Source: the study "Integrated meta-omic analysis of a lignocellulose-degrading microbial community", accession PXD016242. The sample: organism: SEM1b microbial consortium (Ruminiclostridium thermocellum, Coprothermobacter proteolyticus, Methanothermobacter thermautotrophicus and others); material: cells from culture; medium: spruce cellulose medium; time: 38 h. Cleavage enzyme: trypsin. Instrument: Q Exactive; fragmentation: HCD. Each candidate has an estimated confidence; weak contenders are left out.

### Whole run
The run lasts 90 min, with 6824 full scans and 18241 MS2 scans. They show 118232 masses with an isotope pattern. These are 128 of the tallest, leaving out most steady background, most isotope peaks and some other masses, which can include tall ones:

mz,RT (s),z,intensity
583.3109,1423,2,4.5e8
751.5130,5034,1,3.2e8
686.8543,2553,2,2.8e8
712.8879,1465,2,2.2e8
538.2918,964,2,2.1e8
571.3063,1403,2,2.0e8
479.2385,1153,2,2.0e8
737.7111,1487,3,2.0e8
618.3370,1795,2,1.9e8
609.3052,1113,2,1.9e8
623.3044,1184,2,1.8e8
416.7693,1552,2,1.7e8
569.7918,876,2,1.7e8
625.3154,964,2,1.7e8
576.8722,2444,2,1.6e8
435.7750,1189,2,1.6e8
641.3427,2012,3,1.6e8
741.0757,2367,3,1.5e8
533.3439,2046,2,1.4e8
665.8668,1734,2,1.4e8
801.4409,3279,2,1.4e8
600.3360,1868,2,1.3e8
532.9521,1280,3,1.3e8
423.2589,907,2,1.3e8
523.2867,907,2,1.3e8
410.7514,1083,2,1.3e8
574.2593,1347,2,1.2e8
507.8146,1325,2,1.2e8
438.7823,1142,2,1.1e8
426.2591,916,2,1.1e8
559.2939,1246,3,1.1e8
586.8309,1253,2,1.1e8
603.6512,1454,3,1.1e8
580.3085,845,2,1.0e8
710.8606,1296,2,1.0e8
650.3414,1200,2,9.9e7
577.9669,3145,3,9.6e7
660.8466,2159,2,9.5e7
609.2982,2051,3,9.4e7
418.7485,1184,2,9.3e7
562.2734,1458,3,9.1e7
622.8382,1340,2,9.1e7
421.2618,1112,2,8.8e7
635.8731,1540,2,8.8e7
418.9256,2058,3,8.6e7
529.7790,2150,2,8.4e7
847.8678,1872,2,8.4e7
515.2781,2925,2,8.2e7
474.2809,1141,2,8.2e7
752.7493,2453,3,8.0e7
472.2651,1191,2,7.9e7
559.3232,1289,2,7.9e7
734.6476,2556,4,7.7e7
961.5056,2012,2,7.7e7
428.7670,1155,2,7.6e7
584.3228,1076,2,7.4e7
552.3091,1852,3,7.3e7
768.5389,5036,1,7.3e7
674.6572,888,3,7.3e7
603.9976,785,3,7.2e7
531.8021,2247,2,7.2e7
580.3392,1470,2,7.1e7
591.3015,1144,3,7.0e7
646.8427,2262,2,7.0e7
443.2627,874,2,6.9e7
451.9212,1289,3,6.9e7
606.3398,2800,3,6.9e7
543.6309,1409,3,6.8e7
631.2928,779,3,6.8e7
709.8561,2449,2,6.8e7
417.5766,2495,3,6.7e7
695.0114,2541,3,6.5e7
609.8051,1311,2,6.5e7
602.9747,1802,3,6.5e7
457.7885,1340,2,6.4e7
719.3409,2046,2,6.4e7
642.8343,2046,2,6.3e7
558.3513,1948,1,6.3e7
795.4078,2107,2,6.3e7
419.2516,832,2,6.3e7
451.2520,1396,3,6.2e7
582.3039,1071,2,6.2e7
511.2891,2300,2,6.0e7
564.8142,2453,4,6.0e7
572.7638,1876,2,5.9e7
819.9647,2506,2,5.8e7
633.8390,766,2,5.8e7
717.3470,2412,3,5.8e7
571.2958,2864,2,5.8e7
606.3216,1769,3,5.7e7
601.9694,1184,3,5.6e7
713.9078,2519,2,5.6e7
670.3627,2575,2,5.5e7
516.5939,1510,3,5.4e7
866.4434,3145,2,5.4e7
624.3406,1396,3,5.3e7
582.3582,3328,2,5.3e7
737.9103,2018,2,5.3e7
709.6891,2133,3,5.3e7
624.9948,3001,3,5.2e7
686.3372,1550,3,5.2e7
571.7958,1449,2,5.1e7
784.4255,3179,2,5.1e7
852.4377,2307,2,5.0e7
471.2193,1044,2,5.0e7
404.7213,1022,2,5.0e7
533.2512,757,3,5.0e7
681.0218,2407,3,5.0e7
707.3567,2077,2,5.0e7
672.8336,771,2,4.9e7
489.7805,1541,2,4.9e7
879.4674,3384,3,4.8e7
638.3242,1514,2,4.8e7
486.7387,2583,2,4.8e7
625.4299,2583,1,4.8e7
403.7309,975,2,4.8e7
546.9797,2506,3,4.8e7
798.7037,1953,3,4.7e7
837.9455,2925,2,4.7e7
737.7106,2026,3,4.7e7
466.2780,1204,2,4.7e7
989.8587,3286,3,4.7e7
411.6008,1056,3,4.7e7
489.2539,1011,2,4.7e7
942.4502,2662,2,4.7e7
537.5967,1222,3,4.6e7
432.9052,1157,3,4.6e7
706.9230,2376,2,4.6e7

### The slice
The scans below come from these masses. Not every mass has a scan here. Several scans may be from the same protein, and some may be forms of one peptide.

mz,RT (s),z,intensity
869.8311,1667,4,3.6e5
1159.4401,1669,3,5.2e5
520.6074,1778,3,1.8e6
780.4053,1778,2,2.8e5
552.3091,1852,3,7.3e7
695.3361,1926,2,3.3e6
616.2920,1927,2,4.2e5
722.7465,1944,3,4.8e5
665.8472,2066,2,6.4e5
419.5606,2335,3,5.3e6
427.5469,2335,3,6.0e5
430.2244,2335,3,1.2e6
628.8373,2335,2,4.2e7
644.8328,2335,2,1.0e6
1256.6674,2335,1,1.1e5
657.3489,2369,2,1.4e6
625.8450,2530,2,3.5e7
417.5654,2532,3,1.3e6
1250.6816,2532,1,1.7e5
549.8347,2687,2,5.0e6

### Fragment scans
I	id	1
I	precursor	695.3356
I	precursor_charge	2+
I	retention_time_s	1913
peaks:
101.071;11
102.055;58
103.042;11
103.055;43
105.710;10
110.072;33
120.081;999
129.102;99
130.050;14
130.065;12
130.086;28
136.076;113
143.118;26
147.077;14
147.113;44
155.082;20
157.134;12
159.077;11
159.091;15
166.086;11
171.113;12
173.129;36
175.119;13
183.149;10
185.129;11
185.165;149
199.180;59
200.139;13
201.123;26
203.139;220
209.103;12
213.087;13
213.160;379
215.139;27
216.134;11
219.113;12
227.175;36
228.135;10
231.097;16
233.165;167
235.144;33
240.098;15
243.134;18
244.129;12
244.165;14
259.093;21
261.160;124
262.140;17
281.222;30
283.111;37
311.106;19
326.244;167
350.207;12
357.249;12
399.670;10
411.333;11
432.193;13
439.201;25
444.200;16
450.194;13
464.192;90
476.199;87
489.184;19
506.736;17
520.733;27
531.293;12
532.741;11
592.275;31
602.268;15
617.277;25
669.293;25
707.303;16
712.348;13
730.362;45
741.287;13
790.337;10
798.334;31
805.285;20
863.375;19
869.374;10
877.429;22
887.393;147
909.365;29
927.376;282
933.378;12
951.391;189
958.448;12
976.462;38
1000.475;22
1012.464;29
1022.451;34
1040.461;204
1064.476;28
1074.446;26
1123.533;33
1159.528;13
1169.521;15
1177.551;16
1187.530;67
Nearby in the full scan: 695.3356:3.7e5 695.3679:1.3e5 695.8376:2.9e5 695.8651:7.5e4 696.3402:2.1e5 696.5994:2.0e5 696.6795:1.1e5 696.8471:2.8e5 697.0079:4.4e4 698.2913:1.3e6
Interpreted peaks: 203.139 is y2 +LA, 350.207 is y3 +F, 311.106 is b2 +M[+15.9949]Y, 439.201 is b3 +K, 669.293 is b5 +TE, 798.334 is b6 +E, 399.670 is b6^2, 927.376 is b7 +E, 464.192 is b7^2, 1040.461 is b8 +I, 520.733 is b8^2, 1187.530 is b9 +F, 185.129 is y2-H2O, 863.375 is b7-CH4SO, 909.365 is b7-H2O, 976.462 is b8-CH4SO, 1022.451 is b8-H2O, 1123.533 is b9-CH4SO, 1169.521 is b9-H2O, 283.111 is a2, 1012.464 is a8, 1159.528 is a9, 213.087 is internal TE-H2O, 215.139 is internal EI-CO, 231.097 is internal TE, 233.165 is internal IF-CO, 243.134 is internal EI, 259.093 is internal EE, 261.160 is internal IF, 489.184 is internal TEEE, 102.055 is Imm-E, 120.081 is Imm-F, 136.076 is Imm-Y
Candidates, best first:
1. M[+15.9949]YKTEEEIFLA: very high
Protein: L-threonine 3-dehydrogenase Tdh (tdh, L7VMY8, Thermoclostridium stercorarium)

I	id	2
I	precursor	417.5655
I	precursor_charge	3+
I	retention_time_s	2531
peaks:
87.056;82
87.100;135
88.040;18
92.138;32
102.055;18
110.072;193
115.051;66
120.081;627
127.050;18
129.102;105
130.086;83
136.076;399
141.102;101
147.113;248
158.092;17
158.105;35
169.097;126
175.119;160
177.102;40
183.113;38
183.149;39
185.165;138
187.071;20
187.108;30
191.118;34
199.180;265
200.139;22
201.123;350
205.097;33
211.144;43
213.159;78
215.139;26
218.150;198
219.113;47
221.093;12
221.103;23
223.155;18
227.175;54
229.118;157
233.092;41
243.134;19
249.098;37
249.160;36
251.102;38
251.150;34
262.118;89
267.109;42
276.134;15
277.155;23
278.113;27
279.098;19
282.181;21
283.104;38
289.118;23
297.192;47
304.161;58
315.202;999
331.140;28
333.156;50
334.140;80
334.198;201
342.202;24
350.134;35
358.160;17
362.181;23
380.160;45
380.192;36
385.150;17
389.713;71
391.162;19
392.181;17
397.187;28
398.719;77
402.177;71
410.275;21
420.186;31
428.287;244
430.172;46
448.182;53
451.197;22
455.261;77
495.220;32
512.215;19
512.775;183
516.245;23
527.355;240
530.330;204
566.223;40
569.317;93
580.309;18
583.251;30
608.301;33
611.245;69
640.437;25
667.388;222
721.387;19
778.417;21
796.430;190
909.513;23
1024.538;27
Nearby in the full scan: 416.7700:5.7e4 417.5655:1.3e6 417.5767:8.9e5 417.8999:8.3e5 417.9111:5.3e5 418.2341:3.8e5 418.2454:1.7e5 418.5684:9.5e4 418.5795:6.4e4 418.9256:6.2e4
Interpreted peaks: 147.113 is y1 +K, 218.150 is y2 +A, 315.202 is y3 +P, 158.105 is y3^2, 428.287 is y4 +L, 527.355 is y5 +V, 640.437 is y6 +I, 115.051 is b2 +GG, 262.118 is b3 +F, 333.156 is b4 +A, 448.182 is b5 +D, 611.245 is b6 +Y, 129.102 is y1-H2O, 130.086 is y1-NH3, 200.139 is y2-H2O, 201.123 is y2-NH3, 297.192 is y3-H2O, 410.275 is y4-H2O, 430.172 is b5-H2O, 87.056 is a2, 420.186 is a5, 583.251 is a6, 141.102 is internal PA-CO, 169.097 is internal PA, 177.102 is internal GF-CO, 183.149 is internal LP-CO, 185.165 is internal IV-CO, 187.071 is internal AD, 191.118 is internal FA-CO, 205.097 is internal GF, 211.144 is internal LP, 213.159 is internal IV, 219.113 is internal FA, 249.160 is internal YI-CO, 251.102 is internal DY-CO, 276.134 is internal GFA, 277.155 is internal YI, 279.098 is internal DY, 282.181 is internal LPA, 334.140 is internal FAD, 350.134 is internal ADY, 391.162 is internal GFAD, 392.181 is internal DYI, 88.040 is Imm-D, 120.081 is Imm-F, 136.076 is Imm-Y
Candidates, best first:
1. GGFADYIVLPAK: very high
Protein: L-threonine 3-dehydrogenase Tdh (tdh, L7VMY8, Thermoclostridium stercorarium)

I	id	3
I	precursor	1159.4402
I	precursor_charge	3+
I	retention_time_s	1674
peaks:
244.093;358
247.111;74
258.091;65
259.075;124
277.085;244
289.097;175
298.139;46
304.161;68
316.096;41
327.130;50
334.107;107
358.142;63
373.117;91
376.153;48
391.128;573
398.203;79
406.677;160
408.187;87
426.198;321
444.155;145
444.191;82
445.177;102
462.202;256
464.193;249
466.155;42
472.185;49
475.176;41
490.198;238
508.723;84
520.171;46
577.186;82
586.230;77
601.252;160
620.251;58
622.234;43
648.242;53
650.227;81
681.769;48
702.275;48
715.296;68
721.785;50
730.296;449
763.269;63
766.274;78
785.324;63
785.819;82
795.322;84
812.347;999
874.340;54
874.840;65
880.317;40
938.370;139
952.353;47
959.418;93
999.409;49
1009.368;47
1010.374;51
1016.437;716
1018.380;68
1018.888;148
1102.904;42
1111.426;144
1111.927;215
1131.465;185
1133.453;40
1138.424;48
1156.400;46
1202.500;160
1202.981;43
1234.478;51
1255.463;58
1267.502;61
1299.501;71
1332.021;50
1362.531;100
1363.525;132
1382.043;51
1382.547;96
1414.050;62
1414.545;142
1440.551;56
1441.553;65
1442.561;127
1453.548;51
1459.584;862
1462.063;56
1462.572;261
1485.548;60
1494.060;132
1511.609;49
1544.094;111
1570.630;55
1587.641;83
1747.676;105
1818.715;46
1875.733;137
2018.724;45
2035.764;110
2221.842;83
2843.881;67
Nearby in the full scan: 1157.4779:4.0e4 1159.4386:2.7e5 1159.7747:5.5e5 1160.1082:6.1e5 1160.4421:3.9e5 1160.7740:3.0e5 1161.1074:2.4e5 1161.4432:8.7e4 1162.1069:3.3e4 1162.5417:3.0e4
Interpreted peaks: 304.161 is y2 +ER, 464.193 is y3 +C[+57.0215], 601.252 is y4 +H, 715.296 is y5 +N, 812.347 is y6 +P, 406.677 is y6^2, 959.418 is y7 +F, 1016.437 is y8 +G, 508.723 is y8^2, 1131.465 is y9 +D, 1202.500 is y10 +A, 1362.531 is y11 +C[+57.0215], 681.769 is y11^2, 1459.584 is y12 +P, 730.296 is y12^2, 1587.641 is y13 +Q, 1747.676 is y14 +C[+57.0215], 874.340 is y14^2, 1818.715 is y15 +A, 1875.733 is y16 +G, 938.370 is y16^2, 2035.764 is y17 +C[+57.0215], 1018.380 is y17^2, 2221.842 is y18 +W, 1111.426 is y18^2, 1234.478 is y20^2 +M[+15.9949]V, 1363.525 is y22^2 +EE, 1414.050 is y23^2 +T, 1494.060 is y24^2 +C[+57.0215], 244.093 is b3 +GGE, 391.128 is b4 +M[+15.9949], 490.198 is b5 +V, 650.227 is b6 +C[+57.0215], 880.317 is b8 +TE, 1009.368 is b9 +E, 1156.400 is b10 +M[+15.9949], 1255.463 is b11 +V, 1441.553 is b12 +W, 795.322 is y6-NH3, 999.409 is y8-NH3, 1442.561 is y12-NH3, 721.785 is y12-NH3^2, 1570.630 is y13-NH3, 785.324 is y13-H2O^2, 785.819 is y13-NH3^2, 2018.724 is y17-NH3, 1102.904 is y18-NH3^2, 1382.043 is y23-CH4SO^2, 1462.063 is y24-CH4SO^2, 1485.548 is y24-NH3^2, 327.130 is b4-CH4SO, 373.117 is b4-H2O, 426.198 is b5-CH4SO, 472.185 is b5-H2O, 586.230 is b6-CH4SO, 462.202 is a5, 622.234 is a6, 247.111 is internal M[+15.9949]V, 258.091 is internal PC[+57.0215], 259.075 is internal EM[+15.9949]-H2O, 277.085 is internal EM[+15.9949], 289.097 is internal C[+57.0215]Q, 316.096 is internal GEM[+15.9949]-H2O, 334.107 is internal GEM[+15.9949], 358.142 is internal EM[+15.9949]V-H2O, 376.153 is internal EM[+15.9949]V, 444.155 is internal PC[+57.0215]AD, 475.176 is internal WC[+57.0215]GA, 520.171 is internal C[+57.0215]TEE, 648.242 is internal PC[+57.0215]ADGF, 874.840 is y14^2+i, 1010.374 is b9+i, 1018.888 is y17^2+i, 1111.927 is y18^2+i, 1382.547 is y23-CH4SO^2+i, 1414.545 is y23^2+i
Candidates, best first:
1. GGEM[+15.9949]VC[+57.0215]TEEM[+15.9949]VWC[+57.0215]GAC[+57.0215]QPC[+57.0215]ADGFPNHC[+57.0215]ER: very high
Protein: L-threonine 3-dehydrogenase Tdh (tdh, L7VMY8, Thermoclostridium stercorarium)

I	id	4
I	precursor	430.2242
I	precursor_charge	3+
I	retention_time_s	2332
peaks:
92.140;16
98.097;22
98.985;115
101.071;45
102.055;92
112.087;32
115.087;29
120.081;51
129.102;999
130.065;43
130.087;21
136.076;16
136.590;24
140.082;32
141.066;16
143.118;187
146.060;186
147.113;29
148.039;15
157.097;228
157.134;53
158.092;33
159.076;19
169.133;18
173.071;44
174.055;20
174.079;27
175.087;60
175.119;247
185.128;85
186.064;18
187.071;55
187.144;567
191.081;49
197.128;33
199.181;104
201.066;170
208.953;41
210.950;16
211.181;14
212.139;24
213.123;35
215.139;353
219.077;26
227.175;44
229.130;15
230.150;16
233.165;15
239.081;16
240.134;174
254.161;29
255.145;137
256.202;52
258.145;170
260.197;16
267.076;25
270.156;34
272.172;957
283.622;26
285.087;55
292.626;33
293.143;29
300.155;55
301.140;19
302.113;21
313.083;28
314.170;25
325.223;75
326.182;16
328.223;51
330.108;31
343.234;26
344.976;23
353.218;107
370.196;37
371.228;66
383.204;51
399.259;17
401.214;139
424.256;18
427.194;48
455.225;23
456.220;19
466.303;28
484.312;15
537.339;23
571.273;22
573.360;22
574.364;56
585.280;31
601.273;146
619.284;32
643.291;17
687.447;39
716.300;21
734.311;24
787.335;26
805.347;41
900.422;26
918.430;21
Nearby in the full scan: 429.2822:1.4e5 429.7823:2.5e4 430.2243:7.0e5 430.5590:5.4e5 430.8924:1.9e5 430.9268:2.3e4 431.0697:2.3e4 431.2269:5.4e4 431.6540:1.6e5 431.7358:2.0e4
Interpreted peaks: 175.119 is y1 +R, 272.172 is y2 +P, 136.590 is y2^2, 401.214 is y3 +E, 619.284 is y4 +W[+31.9898], 734.311 is y5 +D, 805.347 is y6 +A, 918.430 is y7 +I, 157.097 is b2 +GV, 258.145 is b3 +T, 371.228 is b4 +L, 484.312 is b5 +I, 158.092 is y1-NH3, 254.161 is y2-H2O, 255.145 is y2-NH3, 383.204 is y3-H2O, 601.273 is y4-H2O, 301.140 is y4-H2O^2, 716.300 is y5-H2O, 787.335 is y6-H2O, 900.422 is y7-H2O, 240.134 is b3-H2O, 353.218 is b4-H2O, 466.303 is b5-H2O, 537.339 is b6-H2O, 129.102 is a2, 230.150 is a3, 343.234 is a4, 157.134 is internal IA-CO, 159.076 is internal AD-CO, 185.128 is internal IA, 187.071 is internal AD, 187.144 is internal TL-CO, 197.128 is internal TL-H2O, 199.181 is internal LI-CO, 215.139 is internal TL, 227.175 is internal LI, 300.155 is internal IAD, 328.223 is internal TLI, 399.259 is internal TLIA, 102.055 is Imm-E, 112.087 is Imm-R-NH3
Candidates, best first:
1. GVTLIADW[+31.9898]EPR: high
Protein: L-threonine 3-dehydrogenase Tdh (tdh, L7VMY8, Thermoclostridium stercorarium)

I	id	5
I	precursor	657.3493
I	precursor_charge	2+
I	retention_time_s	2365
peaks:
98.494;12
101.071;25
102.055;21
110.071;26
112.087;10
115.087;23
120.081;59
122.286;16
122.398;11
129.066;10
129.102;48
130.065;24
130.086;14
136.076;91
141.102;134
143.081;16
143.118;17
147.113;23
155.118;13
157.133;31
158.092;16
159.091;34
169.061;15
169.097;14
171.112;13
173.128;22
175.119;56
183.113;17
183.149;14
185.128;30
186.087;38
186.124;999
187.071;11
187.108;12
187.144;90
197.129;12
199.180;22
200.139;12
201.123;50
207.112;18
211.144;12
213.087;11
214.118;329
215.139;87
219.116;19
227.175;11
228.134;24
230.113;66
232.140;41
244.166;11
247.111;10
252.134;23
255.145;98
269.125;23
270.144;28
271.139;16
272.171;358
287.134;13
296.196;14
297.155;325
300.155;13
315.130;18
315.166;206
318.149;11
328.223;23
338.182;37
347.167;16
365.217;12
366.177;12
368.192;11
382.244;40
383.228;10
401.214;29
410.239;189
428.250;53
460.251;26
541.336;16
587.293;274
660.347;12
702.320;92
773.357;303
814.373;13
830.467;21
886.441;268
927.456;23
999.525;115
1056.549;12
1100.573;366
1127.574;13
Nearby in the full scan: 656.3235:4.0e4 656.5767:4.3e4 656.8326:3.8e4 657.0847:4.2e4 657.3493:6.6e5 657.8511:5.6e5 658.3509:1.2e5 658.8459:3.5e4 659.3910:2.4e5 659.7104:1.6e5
Compared with scan 4, the neutral mass is about 25.03 Da heavier. Shared peaks include scan 4's y1, y2 and y3.
Interpreted peaks: 175.119 is y1 +R, 272.171 is y2 +P, 401.214 is y3 +E, 587.293 is y4 +W, 702.320 is y5 +D, 773.357 is y6 +A, 886.441 is y7 +I, 999.525 is y8 +L, 1100.573 is y9 +T, 214.118 is b2 +[+57.0215]-GV, 315.166 is b3 +T, 428.250 is b4 +L, 541.336 is b5 +I, 158.092 is y1-NH3, 255.145 is y2-NH3, 297.155 is b3-H2O, 410.239 is b4-H2O, 186.124 is a2, 157.133 is internal IA-CO, 173.128 is internal VT-CO, 183.113 is internal VT-H2O, 185.128 is internal IA, 187.071 is internal AD, 187.144 is internal TL-CO, 197.129 is internal TL-H2O, 199.180 is internal LI-CO, 201.123 is internal VT, 215.139 is internal TL, 227.175 is internal LI, 300.155 is internal IAD, 328.223 is internal TLI, 102.055 is Imm-E, 112.087 is Imm-R-NH3, 159.091 is Imm-W
Candidates, best first:
1. [+57.0215]-GVTLIADWEPR: moderate
Protein: L-threonine 3-dehydrogenase Tdh (tdh, L7VMY8, Thermoclostridium stercorarium), if the peptide is right

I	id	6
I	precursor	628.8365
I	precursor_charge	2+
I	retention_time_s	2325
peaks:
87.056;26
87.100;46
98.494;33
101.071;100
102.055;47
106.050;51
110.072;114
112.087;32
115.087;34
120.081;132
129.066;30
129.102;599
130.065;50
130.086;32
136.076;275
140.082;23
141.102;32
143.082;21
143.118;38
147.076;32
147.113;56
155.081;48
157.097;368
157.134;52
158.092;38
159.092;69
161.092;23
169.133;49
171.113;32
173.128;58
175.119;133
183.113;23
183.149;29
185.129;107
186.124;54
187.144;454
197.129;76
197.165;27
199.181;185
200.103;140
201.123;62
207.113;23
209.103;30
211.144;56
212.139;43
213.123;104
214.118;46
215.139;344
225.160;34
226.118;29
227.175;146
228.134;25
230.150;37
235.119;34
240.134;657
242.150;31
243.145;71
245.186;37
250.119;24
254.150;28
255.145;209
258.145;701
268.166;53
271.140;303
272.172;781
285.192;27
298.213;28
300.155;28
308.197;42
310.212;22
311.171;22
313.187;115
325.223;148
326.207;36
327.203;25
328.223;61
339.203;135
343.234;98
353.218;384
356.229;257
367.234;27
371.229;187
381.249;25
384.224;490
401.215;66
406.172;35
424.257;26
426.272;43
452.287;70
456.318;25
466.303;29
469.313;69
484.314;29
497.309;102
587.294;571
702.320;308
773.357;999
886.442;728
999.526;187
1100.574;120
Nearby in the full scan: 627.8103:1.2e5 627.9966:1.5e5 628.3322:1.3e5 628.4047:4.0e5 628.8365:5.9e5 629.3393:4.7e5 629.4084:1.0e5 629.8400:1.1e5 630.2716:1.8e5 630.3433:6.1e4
Relative to scan 4, the neutral mass is about 31.99 Da lighter. Recurring here: that scan's b2, b3, b4, b5, y1, y2 and y3. Shifted by that mass: scan 4's y4 to 587.294, y5 to 702.320, y6 to 773.357, y7 to 886.442.
Interpreted peaks: 175.119 is y1 +R, 272.172 is y2 +P, 401.215 is y3 +E, 587.294 is y4 +W, 702.320 is y5 +D, 773.357 is y6 +A, 886.442 is y7 +I, 999.526 is y8 +L, 1100.574 is y9 +T, 157.097 is b2 +GV, 258.145 is b3 +T, 371.229 is b4 +L, 484.314 is b5 +I, 158.092 is y1-NH3, 255.145 is y2-NH3, 240.134 is b3-H2O, 353.218 is b4-H2O, 466.303 is b5-H2O, 129.102 is a2, 230.150 is a3, 343.234 is a4, 456.318 is a5, 157.134 is internal IA-CO, 173.128 is internal VT-CO, 183.113 is internal VT-H2O, 185.129 is internal IA, 187.144 is internal TL-CO, 197.129 is internal TL-H2O, 199.181 is internal LI-CO, 201.123 is internal VT, 215.139 is internal TL, 227.175 is internal LI, 298.213 is internal LIA, 300.155 is internal IAD, 310.212 is internal TLI-H2O, 328.223 is internal TLI, 102.055 is Imm-E, 112.087 is Imm-R-NH3, 159.092 is Imm-W
Candidates, best first:
1. GVTLIADWEPR: very high
Protein: L-threonine 3-dehydrogenase Tdh (tdh, L7VMY8, Thermoclostridium stercorarium)

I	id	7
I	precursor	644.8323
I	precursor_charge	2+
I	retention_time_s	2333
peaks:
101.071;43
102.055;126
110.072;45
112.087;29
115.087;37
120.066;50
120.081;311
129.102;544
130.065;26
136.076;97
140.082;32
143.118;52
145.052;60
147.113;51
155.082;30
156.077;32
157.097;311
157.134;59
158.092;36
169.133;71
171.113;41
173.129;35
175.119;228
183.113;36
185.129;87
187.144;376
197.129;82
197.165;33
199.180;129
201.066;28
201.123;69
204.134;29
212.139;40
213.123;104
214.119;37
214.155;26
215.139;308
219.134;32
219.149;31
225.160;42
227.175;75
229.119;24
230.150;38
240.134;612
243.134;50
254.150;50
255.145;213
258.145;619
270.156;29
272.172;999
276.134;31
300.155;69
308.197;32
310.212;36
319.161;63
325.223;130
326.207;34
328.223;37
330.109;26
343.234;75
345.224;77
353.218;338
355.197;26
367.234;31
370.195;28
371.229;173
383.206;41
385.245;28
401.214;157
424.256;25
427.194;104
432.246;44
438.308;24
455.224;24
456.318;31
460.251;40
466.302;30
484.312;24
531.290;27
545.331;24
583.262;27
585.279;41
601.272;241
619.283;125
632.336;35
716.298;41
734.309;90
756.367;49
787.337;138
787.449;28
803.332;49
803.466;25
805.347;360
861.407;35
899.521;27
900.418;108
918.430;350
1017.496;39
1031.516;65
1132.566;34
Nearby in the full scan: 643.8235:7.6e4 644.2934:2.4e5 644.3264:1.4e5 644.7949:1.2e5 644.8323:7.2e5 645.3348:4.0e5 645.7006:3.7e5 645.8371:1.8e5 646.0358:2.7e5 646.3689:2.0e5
The same neutral mass as scan 4, in a different charge state and at about the same time. The peaks in common include scan 4's b5, y1, y2, y3, y4, y5, y6 and y7.
Interpreted peaks: 175.119 is y1 +R, 272.172 is y2 +P, 401.214 is y3 +E, 619.283 is y4 +W[+31.9898], 734.309 is y5 +D, 805.347 is y6 +A, 918.430 is y7 +I, 1031.516 is y8 +L, 1132.566 is y9 +T, 157.097 is b2 +GV, 258.145 is b3 +T, 371.229 is b4 +L, 484.312 is b5 +I, 1017.496 is b9, 158.092 is y1-NH3, 255.145 is y2-NH3, 383.206 is y3-H2O, 601.272 is y4-H2O, 716.298 is y5-H2O, 787.337 is y6-H2O, 900.418 is y7-H2O, 240.134 is b3-H2O, 353.218 is b4-H2O, 466.302 is b5-H2O, 129.102 is a2, 230.150 is a3, 343.234 is a4, 456.318 is a5, 157.134 is internal IA-CO, 173.129 is internal VT-CO, 183.113 is internal VT-H2O, 185.129 is internal IA, 187.144 is internal TL-CO, 197.129 is internal TL-H2O, 199.180 is internal LI-CO, 201.123 is internal VT, 215.139 is internal TL, 227.175 is internal LI, 300.155 is internal IAD, 310.212 is internal TLI-H2O, 328.223 is internal TLI, 102.055 is Imm-E, 112.087 is Imm-R-NH3
Candidates, best first:
1. GVTLIADW[+31.9898]EPR: high
Protein: L-threonine 3-dehydrogenase Tdh (tdh, L7VMY8, Thermoclostridium stercorarium)

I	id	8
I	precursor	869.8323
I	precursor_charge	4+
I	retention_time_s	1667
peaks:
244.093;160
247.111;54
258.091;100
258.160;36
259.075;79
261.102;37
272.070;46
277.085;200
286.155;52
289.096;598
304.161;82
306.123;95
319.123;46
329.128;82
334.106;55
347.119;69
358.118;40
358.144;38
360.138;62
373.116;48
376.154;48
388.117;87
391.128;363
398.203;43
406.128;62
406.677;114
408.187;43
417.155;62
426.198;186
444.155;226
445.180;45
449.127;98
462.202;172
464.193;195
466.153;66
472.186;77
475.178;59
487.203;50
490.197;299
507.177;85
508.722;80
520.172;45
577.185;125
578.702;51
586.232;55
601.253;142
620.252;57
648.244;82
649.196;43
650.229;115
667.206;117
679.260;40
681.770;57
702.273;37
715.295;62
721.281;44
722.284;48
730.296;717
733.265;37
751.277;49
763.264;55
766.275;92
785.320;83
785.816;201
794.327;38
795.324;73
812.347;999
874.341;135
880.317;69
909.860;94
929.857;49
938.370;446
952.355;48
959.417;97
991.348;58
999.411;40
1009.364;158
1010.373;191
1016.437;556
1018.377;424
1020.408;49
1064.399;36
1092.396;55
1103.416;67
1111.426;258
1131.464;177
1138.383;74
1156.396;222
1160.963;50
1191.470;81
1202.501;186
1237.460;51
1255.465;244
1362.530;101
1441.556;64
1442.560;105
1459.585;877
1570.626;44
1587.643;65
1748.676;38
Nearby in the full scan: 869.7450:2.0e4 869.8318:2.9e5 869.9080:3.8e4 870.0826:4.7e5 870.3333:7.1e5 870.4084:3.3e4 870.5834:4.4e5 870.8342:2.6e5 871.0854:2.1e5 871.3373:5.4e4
Same neutral mass as scan 3, at another charge and at about the same time. Shared peaks include scan 3's y11^2, y12, y12^2, y13, y14^2, y16^2, y17^2 and y18^2.
Interpreted peaks: 304.161 is y2 +ER, 464.193 is y3 +C[+57.0215], 601.253 is y4 +H, 715.295 is y5 +N, 812.347 is y6 +P, 406.677 is y6^2, 959.417 is y7 +F, 1016.437 is y8 +G, 508.722 is y8^2, 1131.464 is y9 +D, 1202.501 is y10 +A, 1362.530 is y11 +C[+57.0215], 681.770 is y11^2, 1459.585 is y12 +P, 730.296 is y12^2, 487.203 is y12^3, 1587.643 is y13 +Q, 794.327 is y13^2, 874.341 is y14^2 +C[+57.0215], 909.860 is y15^2 +A, 938.370 is y16^2 +G, 1018.377 is y17^2 +C[+57.0215], 679.260 is y17^3, 1111.426 is y18^2 +W, 1160.963 is y19^2 +V, 244.093 is b3 +GGE, 391.128 is b4 +M[+15.9949], 490.197 is b5 +V, 650.229 is b6 +C[+57.0215], 751.277 is b7 +T, 880.317 is b8 +E, 1009.364 is b9 +E, 1156.396 is b10 +M[+15.9949], 1255.465 is b11 +V, 1441.556 is b12 +W, 795.324 is y6-NH3, 999.411 is y8-NH3, 1442.560 is y12-NH3, 1570.626 is y13-NH3, 785.320 is y13-H2O^2, 785.816 is y13-NH3^2, 929.857 is y16-NH3^2, 373.116 is b4-H2O, 426.198 is b5-CH4SO, 472.186 is b5-H2O, 586.232 is b6-CH4SO, 733.265 is b7-H2O, 991.348 is b9-H2O, 1092.396 is b10-CH4SO, 1138.383 is b10-H2O, 1191.470 is b11-CH4SO, 1237.460 is b11-H2O, 462.202 is a5, 247.111 is internal M[+15.9949]V, 258.091 is internal PC[+57.0215], 258.160 is internal VW-CO, 259.075 is internal EM[+15.9949]-H2O, 261.102 is internal C[+57.0215]Q-CO, 277.085 is internal EM[+15.9949], 286.155 is internal VW, 289.096 is internal C[+57.0215]Q, 319.123 is internal WC[+57.0215]-CO, 329.128 is internal PC[+57.0215]A, 334.106 is internal GEM[+15.9949], 347.119 is internal WC[+57.0215], 358.144 is internal EM[+15.9949]V-H2O, 360.138 is internal TEE, 376.154 is internal EM[+15.9949]V, 388.117 is internal EEM[+15.9949]-H2O, 406.128 is internal EEM[+15.9949], 417.155 is internal GAC[+57.0215]Q, 444.155 is internal PC[+57.0215]AD, 449.127 is internal C[+57.0215]GAC[+57.0215], 475.178 is internal WC[+57.0215]GA, 507.177 is internal TEEM[+15.9949], 520.172 is internal C[+57.0215]TEE, 648.244 is internal PC[+57.0215]ADGF, 1010.373 is b9+i
Candidates, best first:
1. GGEM[+15.9949]VC[+57.0215]TEEM[+15.9949]VWC[+57.0215]GAC[+57.0215]QPC[+57.0215]ADGFPNHC[+57.0215]ER: very high
Protein: L-threonine 3-dehydrogenase Tdh (tdh, L7VMY8, Thermoclostridium stercorarium)

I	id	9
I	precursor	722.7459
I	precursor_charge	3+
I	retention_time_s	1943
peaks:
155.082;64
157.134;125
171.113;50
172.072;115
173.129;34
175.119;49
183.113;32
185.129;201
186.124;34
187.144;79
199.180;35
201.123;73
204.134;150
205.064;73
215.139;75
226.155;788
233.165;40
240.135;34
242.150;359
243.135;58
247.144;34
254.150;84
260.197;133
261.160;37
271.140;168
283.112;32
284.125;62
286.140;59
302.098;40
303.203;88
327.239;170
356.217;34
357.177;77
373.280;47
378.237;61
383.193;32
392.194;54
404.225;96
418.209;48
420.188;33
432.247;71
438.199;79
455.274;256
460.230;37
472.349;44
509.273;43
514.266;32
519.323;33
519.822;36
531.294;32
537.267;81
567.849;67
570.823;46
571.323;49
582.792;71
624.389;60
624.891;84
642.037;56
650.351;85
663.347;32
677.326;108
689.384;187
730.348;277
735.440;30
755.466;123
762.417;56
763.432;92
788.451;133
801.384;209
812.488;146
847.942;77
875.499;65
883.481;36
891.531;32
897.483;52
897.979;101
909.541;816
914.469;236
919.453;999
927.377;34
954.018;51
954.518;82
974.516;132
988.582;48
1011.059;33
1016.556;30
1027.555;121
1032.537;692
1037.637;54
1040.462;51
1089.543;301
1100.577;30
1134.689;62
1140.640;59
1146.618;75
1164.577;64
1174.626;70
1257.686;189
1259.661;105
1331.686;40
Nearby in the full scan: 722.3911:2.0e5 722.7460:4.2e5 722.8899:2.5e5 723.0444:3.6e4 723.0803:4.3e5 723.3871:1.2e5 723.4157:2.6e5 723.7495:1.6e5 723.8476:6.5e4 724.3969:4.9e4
Interpreted peaks: none made
Candidates, best first: not identified

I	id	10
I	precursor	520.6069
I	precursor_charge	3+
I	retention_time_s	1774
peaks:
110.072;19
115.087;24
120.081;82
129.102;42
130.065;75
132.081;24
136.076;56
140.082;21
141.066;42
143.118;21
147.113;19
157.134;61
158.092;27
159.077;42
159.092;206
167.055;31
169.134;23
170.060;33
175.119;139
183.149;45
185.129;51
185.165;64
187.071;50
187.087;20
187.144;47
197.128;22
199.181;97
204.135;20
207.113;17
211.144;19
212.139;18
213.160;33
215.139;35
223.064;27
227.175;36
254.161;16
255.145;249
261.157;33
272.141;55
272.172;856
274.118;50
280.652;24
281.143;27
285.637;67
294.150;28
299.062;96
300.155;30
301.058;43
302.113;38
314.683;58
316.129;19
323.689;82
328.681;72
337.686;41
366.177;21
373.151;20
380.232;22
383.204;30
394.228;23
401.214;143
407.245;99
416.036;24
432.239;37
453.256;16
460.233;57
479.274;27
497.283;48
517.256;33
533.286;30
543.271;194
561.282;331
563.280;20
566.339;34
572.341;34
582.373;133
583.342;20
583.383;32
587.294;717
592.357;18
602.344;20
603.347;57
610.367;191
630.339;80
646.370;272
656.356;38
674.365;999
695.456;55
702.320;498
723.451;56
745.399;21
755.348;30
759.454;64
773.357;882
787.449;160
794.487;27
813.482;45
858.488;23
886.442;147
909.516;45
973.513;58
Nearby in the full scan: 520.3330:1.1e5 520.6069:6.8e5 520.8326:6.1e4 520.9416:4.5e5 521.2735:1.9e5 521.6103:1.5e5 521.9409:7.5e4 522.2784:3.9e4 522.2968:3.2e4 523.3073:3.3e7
Against scan 6, the neutral mass is about 303.14 Da heavier. The peaks in common include that scan's y1, y2, y3, y4, y5, y6 and y7. Shifted by that mass: that scan's b2 to 460.233 (b4 here), b3 to 561.282 (b5 here), b4 to 674.365 (b6 here), b5 to 787.449 (b7 here).
Interpreted peaks: 175.119 is y1 +R, 272.172 is y2 +P, 401.214 is y3 +E, 587.294 is y4 +W, 294.150 is y4^2, 702.320 is y5 +D, 773.357 is y6 +A, 886.442 is y7 +I, 460.233 is b4, 561.282 is b5 +T, 281.143 is b5^2, 674.365 is b6 +L, 337.686 is b6^2, 787.449 is b7 +I, 394.228 is b7^2, 858.488 is b8 +A, 973.513 is b9 +D, 158.092 is y1-NH3, 254.161 is y2-H2O, 255.145 is y2-NH3, 383.204 is y3-H2O, 285.637 is y4-NH3^2, 755.348 is y6-H2O, 497.283 is b5-CH4SO, 543.271 is b5-H2O, 272.141 is b5-H2O^2, 610.367 is b6-CH4SO, 656.356 is b6-H2O, 328.681 is b6-H2O^2, 723.451 is b7-CH4SO, 794.487 is b8-CH4SO, 909.516 is b9-CH4SO, 432.239 is a4, 533.286 is a5, 646.370 is a6, 759.454 is a7, 157.134 is internal IA-CO, 159.077 is internal AD-CO, 185.129 is internal IA, 187.071 is internal AD, 187.144 is internal TL-CO, 197.128 is internal TL-H2O, 199.181 is internal LI-CO, 215.139 is internal TL, 227.175 is internal LI, 274.118 is internal DW-CO, 300.155 is internal IAD, 302.113 is internal DW, 316.129 is internal WE, 373.151 is internal ADW, 159.092 is Imm-W
Candidates, best first:
1. M[+15.9949]RGVTLIADWEPR: very high
Protein: L-threonine 3-dehydrogenase Tdh (tdh, L7VMY8, Thermoclostridium stercorarium)

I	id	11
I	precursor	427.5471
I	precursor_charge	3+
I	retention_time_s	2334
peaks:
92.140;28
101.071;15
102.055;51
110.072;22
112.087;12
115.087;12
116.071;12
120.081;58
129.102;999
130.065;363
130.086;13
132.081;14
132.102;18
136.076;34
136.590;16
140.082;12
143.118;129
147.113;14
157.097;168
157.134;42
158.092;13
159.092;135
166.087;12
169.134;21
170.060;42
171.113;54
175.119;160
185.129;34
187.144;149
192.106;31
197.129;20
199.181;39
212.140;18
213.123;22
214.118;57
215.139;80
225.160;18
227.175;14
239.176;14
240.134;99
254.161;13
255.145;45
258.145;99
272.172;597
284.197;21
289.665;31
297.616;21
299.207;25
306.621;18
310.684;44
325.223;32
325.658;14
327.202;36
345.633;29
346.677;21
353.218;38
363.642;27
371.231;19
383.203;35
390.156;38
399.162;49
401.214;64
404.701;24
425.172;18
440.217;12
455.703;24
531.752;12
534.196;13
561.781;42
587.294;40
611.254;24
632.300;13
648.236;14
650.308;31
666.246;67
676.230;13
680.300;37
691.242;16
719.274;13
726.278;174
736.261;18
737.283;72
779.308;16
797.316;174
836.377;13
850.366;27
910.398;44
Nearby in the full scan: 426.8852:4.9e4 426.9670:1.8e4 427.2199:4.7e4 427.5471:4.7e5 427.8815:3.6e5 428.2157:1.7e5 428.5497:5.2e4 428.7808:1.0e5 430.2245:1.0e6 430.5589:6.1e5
Against scan 6, the neutral mass is about 23.96 Da heavier. Recurring here: that scan's b2, b3, b4, y1, y2, y3 and y4. Shifted by that mass: that scan's y5 to 726.278, y6 to 797.316, y7 to 910.398.
Interpreted peaks: 175.119 is y1 +R, 272.172 is y2 +P, 136.590 is y2^2, 401.214 is y3 +E, 587.294 is y4 +W, 726.278 is y5 +D[+23.9581], 363.642 is y5^2, 797.316 is y6 +A, 399.162 is y6^2, 910.398 is y7 +I, 455.703 is y7^2, 157.097 is b2 +GV, 258.145 is b3 +T, 371.231 is b4 +L, 158.092 is y1-NH3, 254.161 is y2-H2O, 255.145 is y2-NH3, 383.203 is y3-H2O, 192.106 is y3-H2O^2, 779.308 is y6-H2O, 390.156 is y6-H2O^2, 240.134 is b3-H2O, 353.218 is b4-H2O, 129.102 is a2, 157.134 is internal IA-CO, 185.129 is internal IA, 187.144 is internal TL-CO, 197.129 is internal TL-H2O, 199.181 is internal LI-CO, 215.139 is internal TL, 227.175 is internal LI, 102.055 is Imm-E, 112.087 is Imm-R-NH3, 159.092 is Imm-W
Candidates, best first:
1. GVTLIADWEPR + an aluminium ion in place of three protons (+23.958 Da) (site open): high
Protein: L-threonine 3-dehydrogenase Tdh (tdh, L7VMY8, Thermoclostridium stercorarium)

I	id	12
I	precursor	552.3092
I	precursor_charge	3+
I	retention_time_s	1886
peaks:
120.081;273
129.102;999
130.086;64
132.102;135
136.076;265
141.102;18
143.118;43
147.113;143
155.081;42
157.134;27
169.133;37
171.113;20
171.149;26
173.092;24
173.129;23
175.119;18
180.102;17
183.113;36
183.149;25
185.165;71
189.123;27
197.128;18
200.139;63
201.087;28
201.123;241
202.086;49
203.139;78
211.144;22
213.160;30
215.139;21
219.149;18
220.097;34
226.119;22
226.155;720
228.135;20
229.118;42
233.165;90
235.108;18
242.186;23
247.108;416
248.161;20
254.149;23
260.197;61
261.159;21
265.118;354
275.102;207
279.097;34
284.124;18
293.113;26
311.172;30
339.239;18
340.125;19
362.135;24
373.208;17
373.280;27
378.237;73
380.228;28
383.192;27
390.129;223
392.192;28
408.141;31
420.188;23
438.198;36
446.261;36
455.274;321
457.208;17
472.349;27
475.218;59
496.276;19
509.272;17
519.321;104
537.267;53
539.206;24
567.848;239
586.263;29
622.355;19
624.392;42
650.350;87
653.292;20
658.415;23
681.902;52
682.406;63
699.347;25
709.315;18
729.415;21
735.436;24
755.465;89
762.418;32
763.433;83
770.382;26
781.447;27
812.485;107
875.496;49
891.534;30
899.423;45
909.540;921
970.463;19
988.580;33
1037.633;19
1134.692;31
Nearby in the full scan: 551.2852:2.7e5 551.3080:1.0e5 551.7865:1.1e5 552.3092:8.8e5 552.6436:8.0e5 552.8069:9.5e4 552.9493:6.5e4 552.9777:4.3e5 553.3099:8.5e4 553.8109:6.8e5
Interpreted peaks: none made
Candidates, best first: none found

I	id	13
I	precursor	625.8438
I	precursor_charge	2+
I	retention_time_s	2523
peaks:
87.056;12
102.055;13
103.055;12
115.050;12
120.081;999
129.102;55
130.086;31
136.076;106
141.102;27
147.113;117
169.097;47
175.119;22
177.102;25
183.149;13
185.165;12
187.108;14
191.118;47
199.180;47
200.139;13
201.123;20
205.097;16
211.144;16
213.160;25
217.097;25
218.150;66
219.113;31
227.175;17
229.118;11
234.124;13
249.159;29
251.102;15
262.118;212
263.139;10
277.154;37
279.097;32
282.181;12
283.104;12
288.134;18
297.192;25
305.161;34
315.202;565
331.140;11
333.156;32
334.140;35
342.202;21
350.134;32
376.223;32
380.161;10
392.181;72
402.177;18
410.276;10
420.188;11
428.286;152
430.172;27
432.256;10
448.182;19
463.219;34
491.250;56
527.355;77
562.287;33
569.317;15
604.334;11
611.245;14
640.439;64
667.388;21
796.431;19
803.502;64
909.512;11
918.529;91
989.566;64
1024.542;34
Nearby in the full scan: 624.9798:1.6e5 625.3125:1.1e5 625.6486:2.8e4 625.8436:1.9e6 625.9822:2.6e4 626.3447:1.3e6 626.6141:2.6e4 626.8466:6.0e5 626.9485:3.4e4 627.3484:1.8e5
Same neutral mass as scan 2, in a different charge state and at about the same time. The peaks in common include scan 2's b5, b6, y1, y2, y3, y4, y5 and y6.
Interpreted peaks: 147.113 is y1 +K, 218.150 is y2 +A, 315.202 is y3 +P, 428.286 is y4 +L, 527.355 is y5 +V, 640.439 is y6 +I, 803.502 is y7 +Y, 918.529 is y8 +D, 989.566 is y9 +A, 115.050 is b2 +GG, 262.118 is b3 +F, 333.156 is b4 +A, 448.182 is b5 +D, 611.245 is b6 +Y, 129.102 is y1-H2O, 130.086 is y1-NH3, 200.139 is y2-H2O, 201.123 is y2-NH3, 297.192 is y3-H2O, 410.276 is y4-H2O, 430.172 is b5-H2O, 87.056 is a2, 234.124 is a3, 305.161 is a4, 420.188 is a5, 141.102 is internal PA-CO, 169.097 is internal PA, 177.102 is internal GF-CO, 183.149 is internal LP-CO, 185.165 is internal IV-CO, 191.118 is internal FA-CO, 205.097 is internal GF, 211.144 is internal LP, 213.160 is internal IV, 219.113 is internal FA, 249.159 is internal YI-CO, 251.102 is internal DY-CO, 277.154 is internal YI, 279.097 is internal DY, 282.181 is internal LPA, 334.140 is internal FAD, 350.134 is internal ADY, 376.223 is internal YIV, 392.181 is internal DYI, 463.219 is internal ADYI, 491.250 is internal DYIV, 120.081 is Imm-F, 136.076 is Imm-Y
Candidates, best first:
1. GGFADYIVLPAK: very high
Protein: L-threonine 3-dehydrogenase Tdh (tdh, L7VMY8, Thermoclostridium stercorarium)

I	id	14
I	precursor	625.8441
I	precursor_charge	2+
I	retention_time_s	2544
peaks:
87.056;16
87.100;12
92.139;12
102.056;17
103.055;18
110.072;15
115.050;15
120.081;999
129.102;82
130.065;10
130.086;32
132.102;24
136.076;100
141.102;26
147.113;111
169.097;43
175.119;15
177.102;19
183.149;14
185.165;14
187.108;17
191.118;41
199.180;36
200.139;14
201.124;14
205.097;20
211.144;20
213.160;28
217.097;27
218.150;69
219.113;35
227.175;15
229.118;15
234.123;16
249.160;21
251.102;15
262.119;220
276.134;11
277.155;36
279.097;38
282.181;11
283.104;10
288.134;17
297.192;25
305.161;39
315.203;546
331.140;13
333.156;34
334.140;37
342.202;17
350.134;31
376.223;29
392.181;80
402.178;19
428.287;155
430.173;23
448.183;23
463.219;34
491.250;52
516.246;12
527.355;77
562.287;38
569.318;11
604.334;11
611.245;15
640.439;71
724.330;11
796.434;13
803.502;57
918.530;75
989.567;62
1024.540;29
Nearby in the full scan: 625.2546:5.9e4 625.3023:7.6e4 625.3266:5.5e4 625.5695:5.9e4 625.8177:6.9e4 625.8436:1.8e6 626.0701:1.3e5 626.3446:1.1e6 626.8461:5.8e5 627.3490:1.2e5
Same precursor as scan 13 and at about the same time. Recurring here: that scan's y2, y3, y4, y5, y6, y7, y8 and y9.
Interpreted peaks: 147.113 is y1 +K, 218.150 is y2 +A, 315.203 is y3 +P, 428.287 is y4 +L, 527.355 is y5 +V, 640.439 is y6 +I, 803.502 is y7 +Y, 918.530 is y8 +D, 989.567 is y9 +A, 115.050 is b2 +GG, 262.119 is b3 +F, 333.156 is b4 +A, 448.183 is b5 +D, 611.245 is b6 +Y, 724.330 is b7 +I, 129.102 is y1-H2O, 130.086 is y1-NH3, 200.139 is y2-H2O, 201.124 is y2-NH3, 297.192 is y3-H2O, 430.173 is b5-H2O, 87.056 is a2, 234.123 is a3, 305.161 is a4, 141.102 is internal PA-CO, 169.097 is internal PA, 177.102 is internal GF-CO, 183.149 is internal LP-CO, 185.165 is internal IV-CO, 191.118 is internal FA-CO, 205.097 is internal GF, 211.144 is internal LP, 213.160 is internal IV, 219.113 is internal FA, 249.160 is internal YI-CO, 251.102 is internal DY-CO, 276.134 is internal GFA, 277.155 is internal YI, 279.097 is internal DY, 282.181 is internal LPA, 334.140 is internal FAD, 350.134 is internal ADY, 376.223 is internal YIV, 392.181 is internal DYI, 463.219 is internal ADYI, 491.250 is internal DYIV, 120.081 is Imm-F, 136.076 is Imm-Y
Candidates, best first:
1. GGFADYIVLPAK: very high
Protein: L-threonine 3-dehydrogenase Tdh (tdh, L7VMY8, Thermoclostridium stercorarium)

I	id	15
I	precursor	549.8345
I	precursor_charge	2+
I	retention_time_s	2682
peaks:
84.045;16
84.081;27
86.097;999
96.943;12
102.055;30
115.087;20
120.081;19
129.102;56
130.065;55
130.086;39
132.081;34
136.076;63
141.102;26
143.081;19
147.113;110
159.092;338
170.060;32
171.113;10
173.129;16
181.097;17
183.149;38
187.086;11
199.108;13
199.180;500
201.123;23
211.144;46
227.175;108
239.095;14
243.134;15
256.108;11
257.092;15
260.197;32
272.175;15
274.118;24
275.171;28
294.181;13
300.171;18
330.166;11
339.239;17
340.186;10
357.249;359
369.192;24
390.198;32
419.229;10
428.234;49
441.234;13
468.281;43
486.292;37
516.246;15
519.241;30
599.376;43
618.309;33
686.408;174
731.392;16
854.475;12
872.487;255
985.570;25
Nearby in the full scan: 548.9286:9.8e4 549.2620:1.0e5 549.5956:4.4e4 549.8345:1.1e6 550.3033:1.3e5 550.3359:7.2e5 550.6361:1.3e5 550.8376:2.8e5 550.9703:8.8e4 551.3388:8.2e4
Interpreted peaks: 147.113 is y1 +K, 260.197 is y2 +L, 357.249 is y3 +P, 486.292 is y4 +E, 599.376 is y5 +L, 686.408 is y6 +S, 872.487 is y7 +W, 985.570 is y8 +L, 227.175 is b2 +LL, 129.102 is y1-H2O, 130.086 is y1-NH3, 339.239 is y3-H2O, 468.281 is y4-H2O, 854.475 is y7-H2O, 428.234 is y7-NH3^2, 199.180 is a2, 173.129 is internal SL-CO, 183.149 is internal PL-CO, 201.123 is internal SL, 211.144 is internal PL, 243.134 is internal LE, 256.108 is internal WS-H2O, 272.175 is internal LW-CO, 274.118 is internal WS, 300.171 is internal LW, 330.166 is internal SLE, 340.186 is internal LEP, 516.246 is internal WSLE, 84.045 is Imm-E-H2O, 84.081 is Imm-K-NH3, 86.097 is Imm-L/I, 102.055 is Imm-E, 159.092 is Imm-W
Candidates, best first:
1. LLWSLEPLK: very high
Protein: L-threonine 3-dehydrogenase Tdh (tdh, L7VMY8, Thermoclostridium stercorarium)

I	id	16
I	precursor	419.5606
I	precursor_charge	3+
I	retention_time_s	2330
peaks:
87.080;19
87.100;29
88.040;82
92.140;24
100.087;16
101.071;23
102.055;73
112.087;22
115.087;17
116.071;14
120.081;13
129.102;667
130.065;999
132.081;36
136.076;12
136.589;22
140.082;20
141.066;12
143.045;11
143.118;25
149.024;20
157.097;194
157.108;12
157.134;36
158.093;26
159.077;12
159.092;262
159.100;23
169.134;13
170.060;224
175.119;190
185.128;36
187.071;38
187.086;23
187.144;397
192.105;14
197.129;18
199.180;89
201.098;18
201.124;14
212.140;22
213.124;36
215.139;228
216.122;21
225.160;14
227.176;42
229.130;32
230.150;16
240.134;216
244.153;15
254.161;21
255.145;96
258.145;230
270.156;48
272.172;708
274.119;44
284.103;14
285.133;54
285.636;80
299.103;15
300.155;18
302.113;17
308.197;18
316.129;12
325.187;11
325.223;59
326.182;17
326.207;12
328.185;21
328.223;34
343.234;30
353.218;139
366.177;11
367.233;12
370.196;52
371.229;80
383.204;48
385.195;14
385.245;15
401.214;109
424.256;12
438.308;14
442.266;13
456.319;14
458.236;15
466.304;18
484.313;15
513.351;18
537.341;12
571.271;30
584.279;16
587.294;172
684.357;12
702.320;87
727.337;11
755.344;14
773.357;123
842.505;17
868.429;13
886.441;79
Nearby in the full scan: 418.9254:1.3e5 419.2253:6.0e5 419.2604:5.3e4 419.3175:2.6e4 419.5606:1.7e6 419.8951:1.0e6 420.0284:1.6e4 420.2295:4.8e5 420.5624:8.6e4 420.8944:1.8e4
Same neutral mass as scan 6, in a different charge state and at about the same time. Shared peaks include scan 6's b5, y1, y2, y3, y4, y5, y6 and y7.
Interpreted peaks: 175.119 is y1 +R, 272.172 is y2 +P, 136.589 is y2^2, 401.214 is y3 +E, 587.294 is y4 +W, 702.320 is y5 +D, 773.357 is y6 +A, 886.441 is y7 +I, 157.097 is b2 +GV, 258.145 is b3 +T, 371.229 is b4 +L, 484.313 is b5 +I, 157.108 is y1-H2O, 158.093 is y1-NH3, 254.161 is y2-H2O, 255.145 is y2-NH3, 383.204 is y3-H2O, 192.105 is y3-H2O^2, 285.636 is y4-NH3^2, 755.344 is y6-H2O, 868.429 is y7-H2O, 240.134 is b3-H2O, 353.218 is b4-H2O, 466.304 is b5-H2O, 537.341 is b6-H2O, 129.102 is a2, 230.150 is a3, 343.234 is a4, 456.319 is a5, 157.134 is internal IA-CO, 159.077 is internal AD-CO, 185.128 is internal IA, 187.071 is internal AD, 187.144 is internal TL-CO, 197.129 is internal TL-H2O, 199.180 is internal LI-CO, 201.124 is internal VT, 215.139 is internal TL, 227.176 is internal LI, 274.119 is internal DW-CO, 300.155 is internal IAD, 302.113 is internal DW, 316.129 is internal WE, 328.223 is internal TLI, 88.040 is Imm-D, 102.055 is Imm-E, 112.087 is Imm-R-NH3, 159.092 is Imm-W
Candidates, best first:
1. GVTLIADWEPR: very high
Protein: L-threonine 3-dehydrogenase Tdh (tdh, L7VMY8, Thermoclostridium stercorarium)

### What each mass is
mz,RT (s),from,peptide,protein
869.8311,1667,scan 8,GGEM[+15.9949]VC[+57.0215]TEEM[+15.9949]VWC[+57.0215]GAC[+57.0215]QPC[+57.0215]ADGFPNHC[+57.0215]ER,tdh
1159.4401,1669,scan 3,GGEM[+15.9949]VC[+57.0215]TEEM[+15.9949]VWC[+57.0215]GAC[+57.0215]QPC[+57.0215]ADGFPNHC[+57.0215]ER,tdh
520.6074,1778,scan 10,M[+15.9949]RGVTLIADWEPR,tdh
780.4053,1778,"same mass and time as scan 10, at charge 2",M[+15.9949]RGVTLIADWEPR,tdh
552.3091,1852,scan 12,unassigned,-
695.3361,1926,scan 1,M[+15.9949]YKTEEEIFLA,tdh
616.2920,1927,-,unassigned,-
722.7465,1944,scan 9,unassigned,-
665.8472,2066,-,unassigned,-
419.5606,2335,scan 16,GVTLIADWEPR,tdh
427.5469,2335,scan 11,GVTLIADWEPR + an aluminium ion in place of three protons (+23.958 Da) (site open),tdh
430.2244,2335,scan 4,GVTLIADW[+31.9898]EPR,tdh
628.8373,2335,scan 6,GVTLIADWEPR,tdh
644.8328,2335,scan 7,GVTLIADW[+31.9898]EPR,tdh
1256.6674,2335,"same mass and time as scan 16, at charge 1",GVTLIADWEPR,tdh
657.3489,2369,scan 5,[+57.0215]-GVTLIADWEPR (uncertain),"tdh, if the peptide is right"
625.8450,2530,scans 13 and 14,GGFADYIVLPAK,tdh
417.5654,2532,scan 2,GGFADYIVLPAK,tdh
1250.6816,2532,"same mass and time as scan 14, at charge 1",GGFADYIVLPAK,tdh
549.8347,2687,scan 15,LLWSLEPLK,tdh

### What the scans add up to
- Scans 1, 2, 3, 4, 6, 7, 8, 10, 11, 13, 14, 15 and 16: 6 peptides of L-threonine 3-dehydrogenase Tdh (tdh, L7VMY8, Thermoclostridium stercorarium). These scans cover residues 5-17, 122-150, 160-180 and 182-192 of its 399 residues. Scan 5 may belong here too.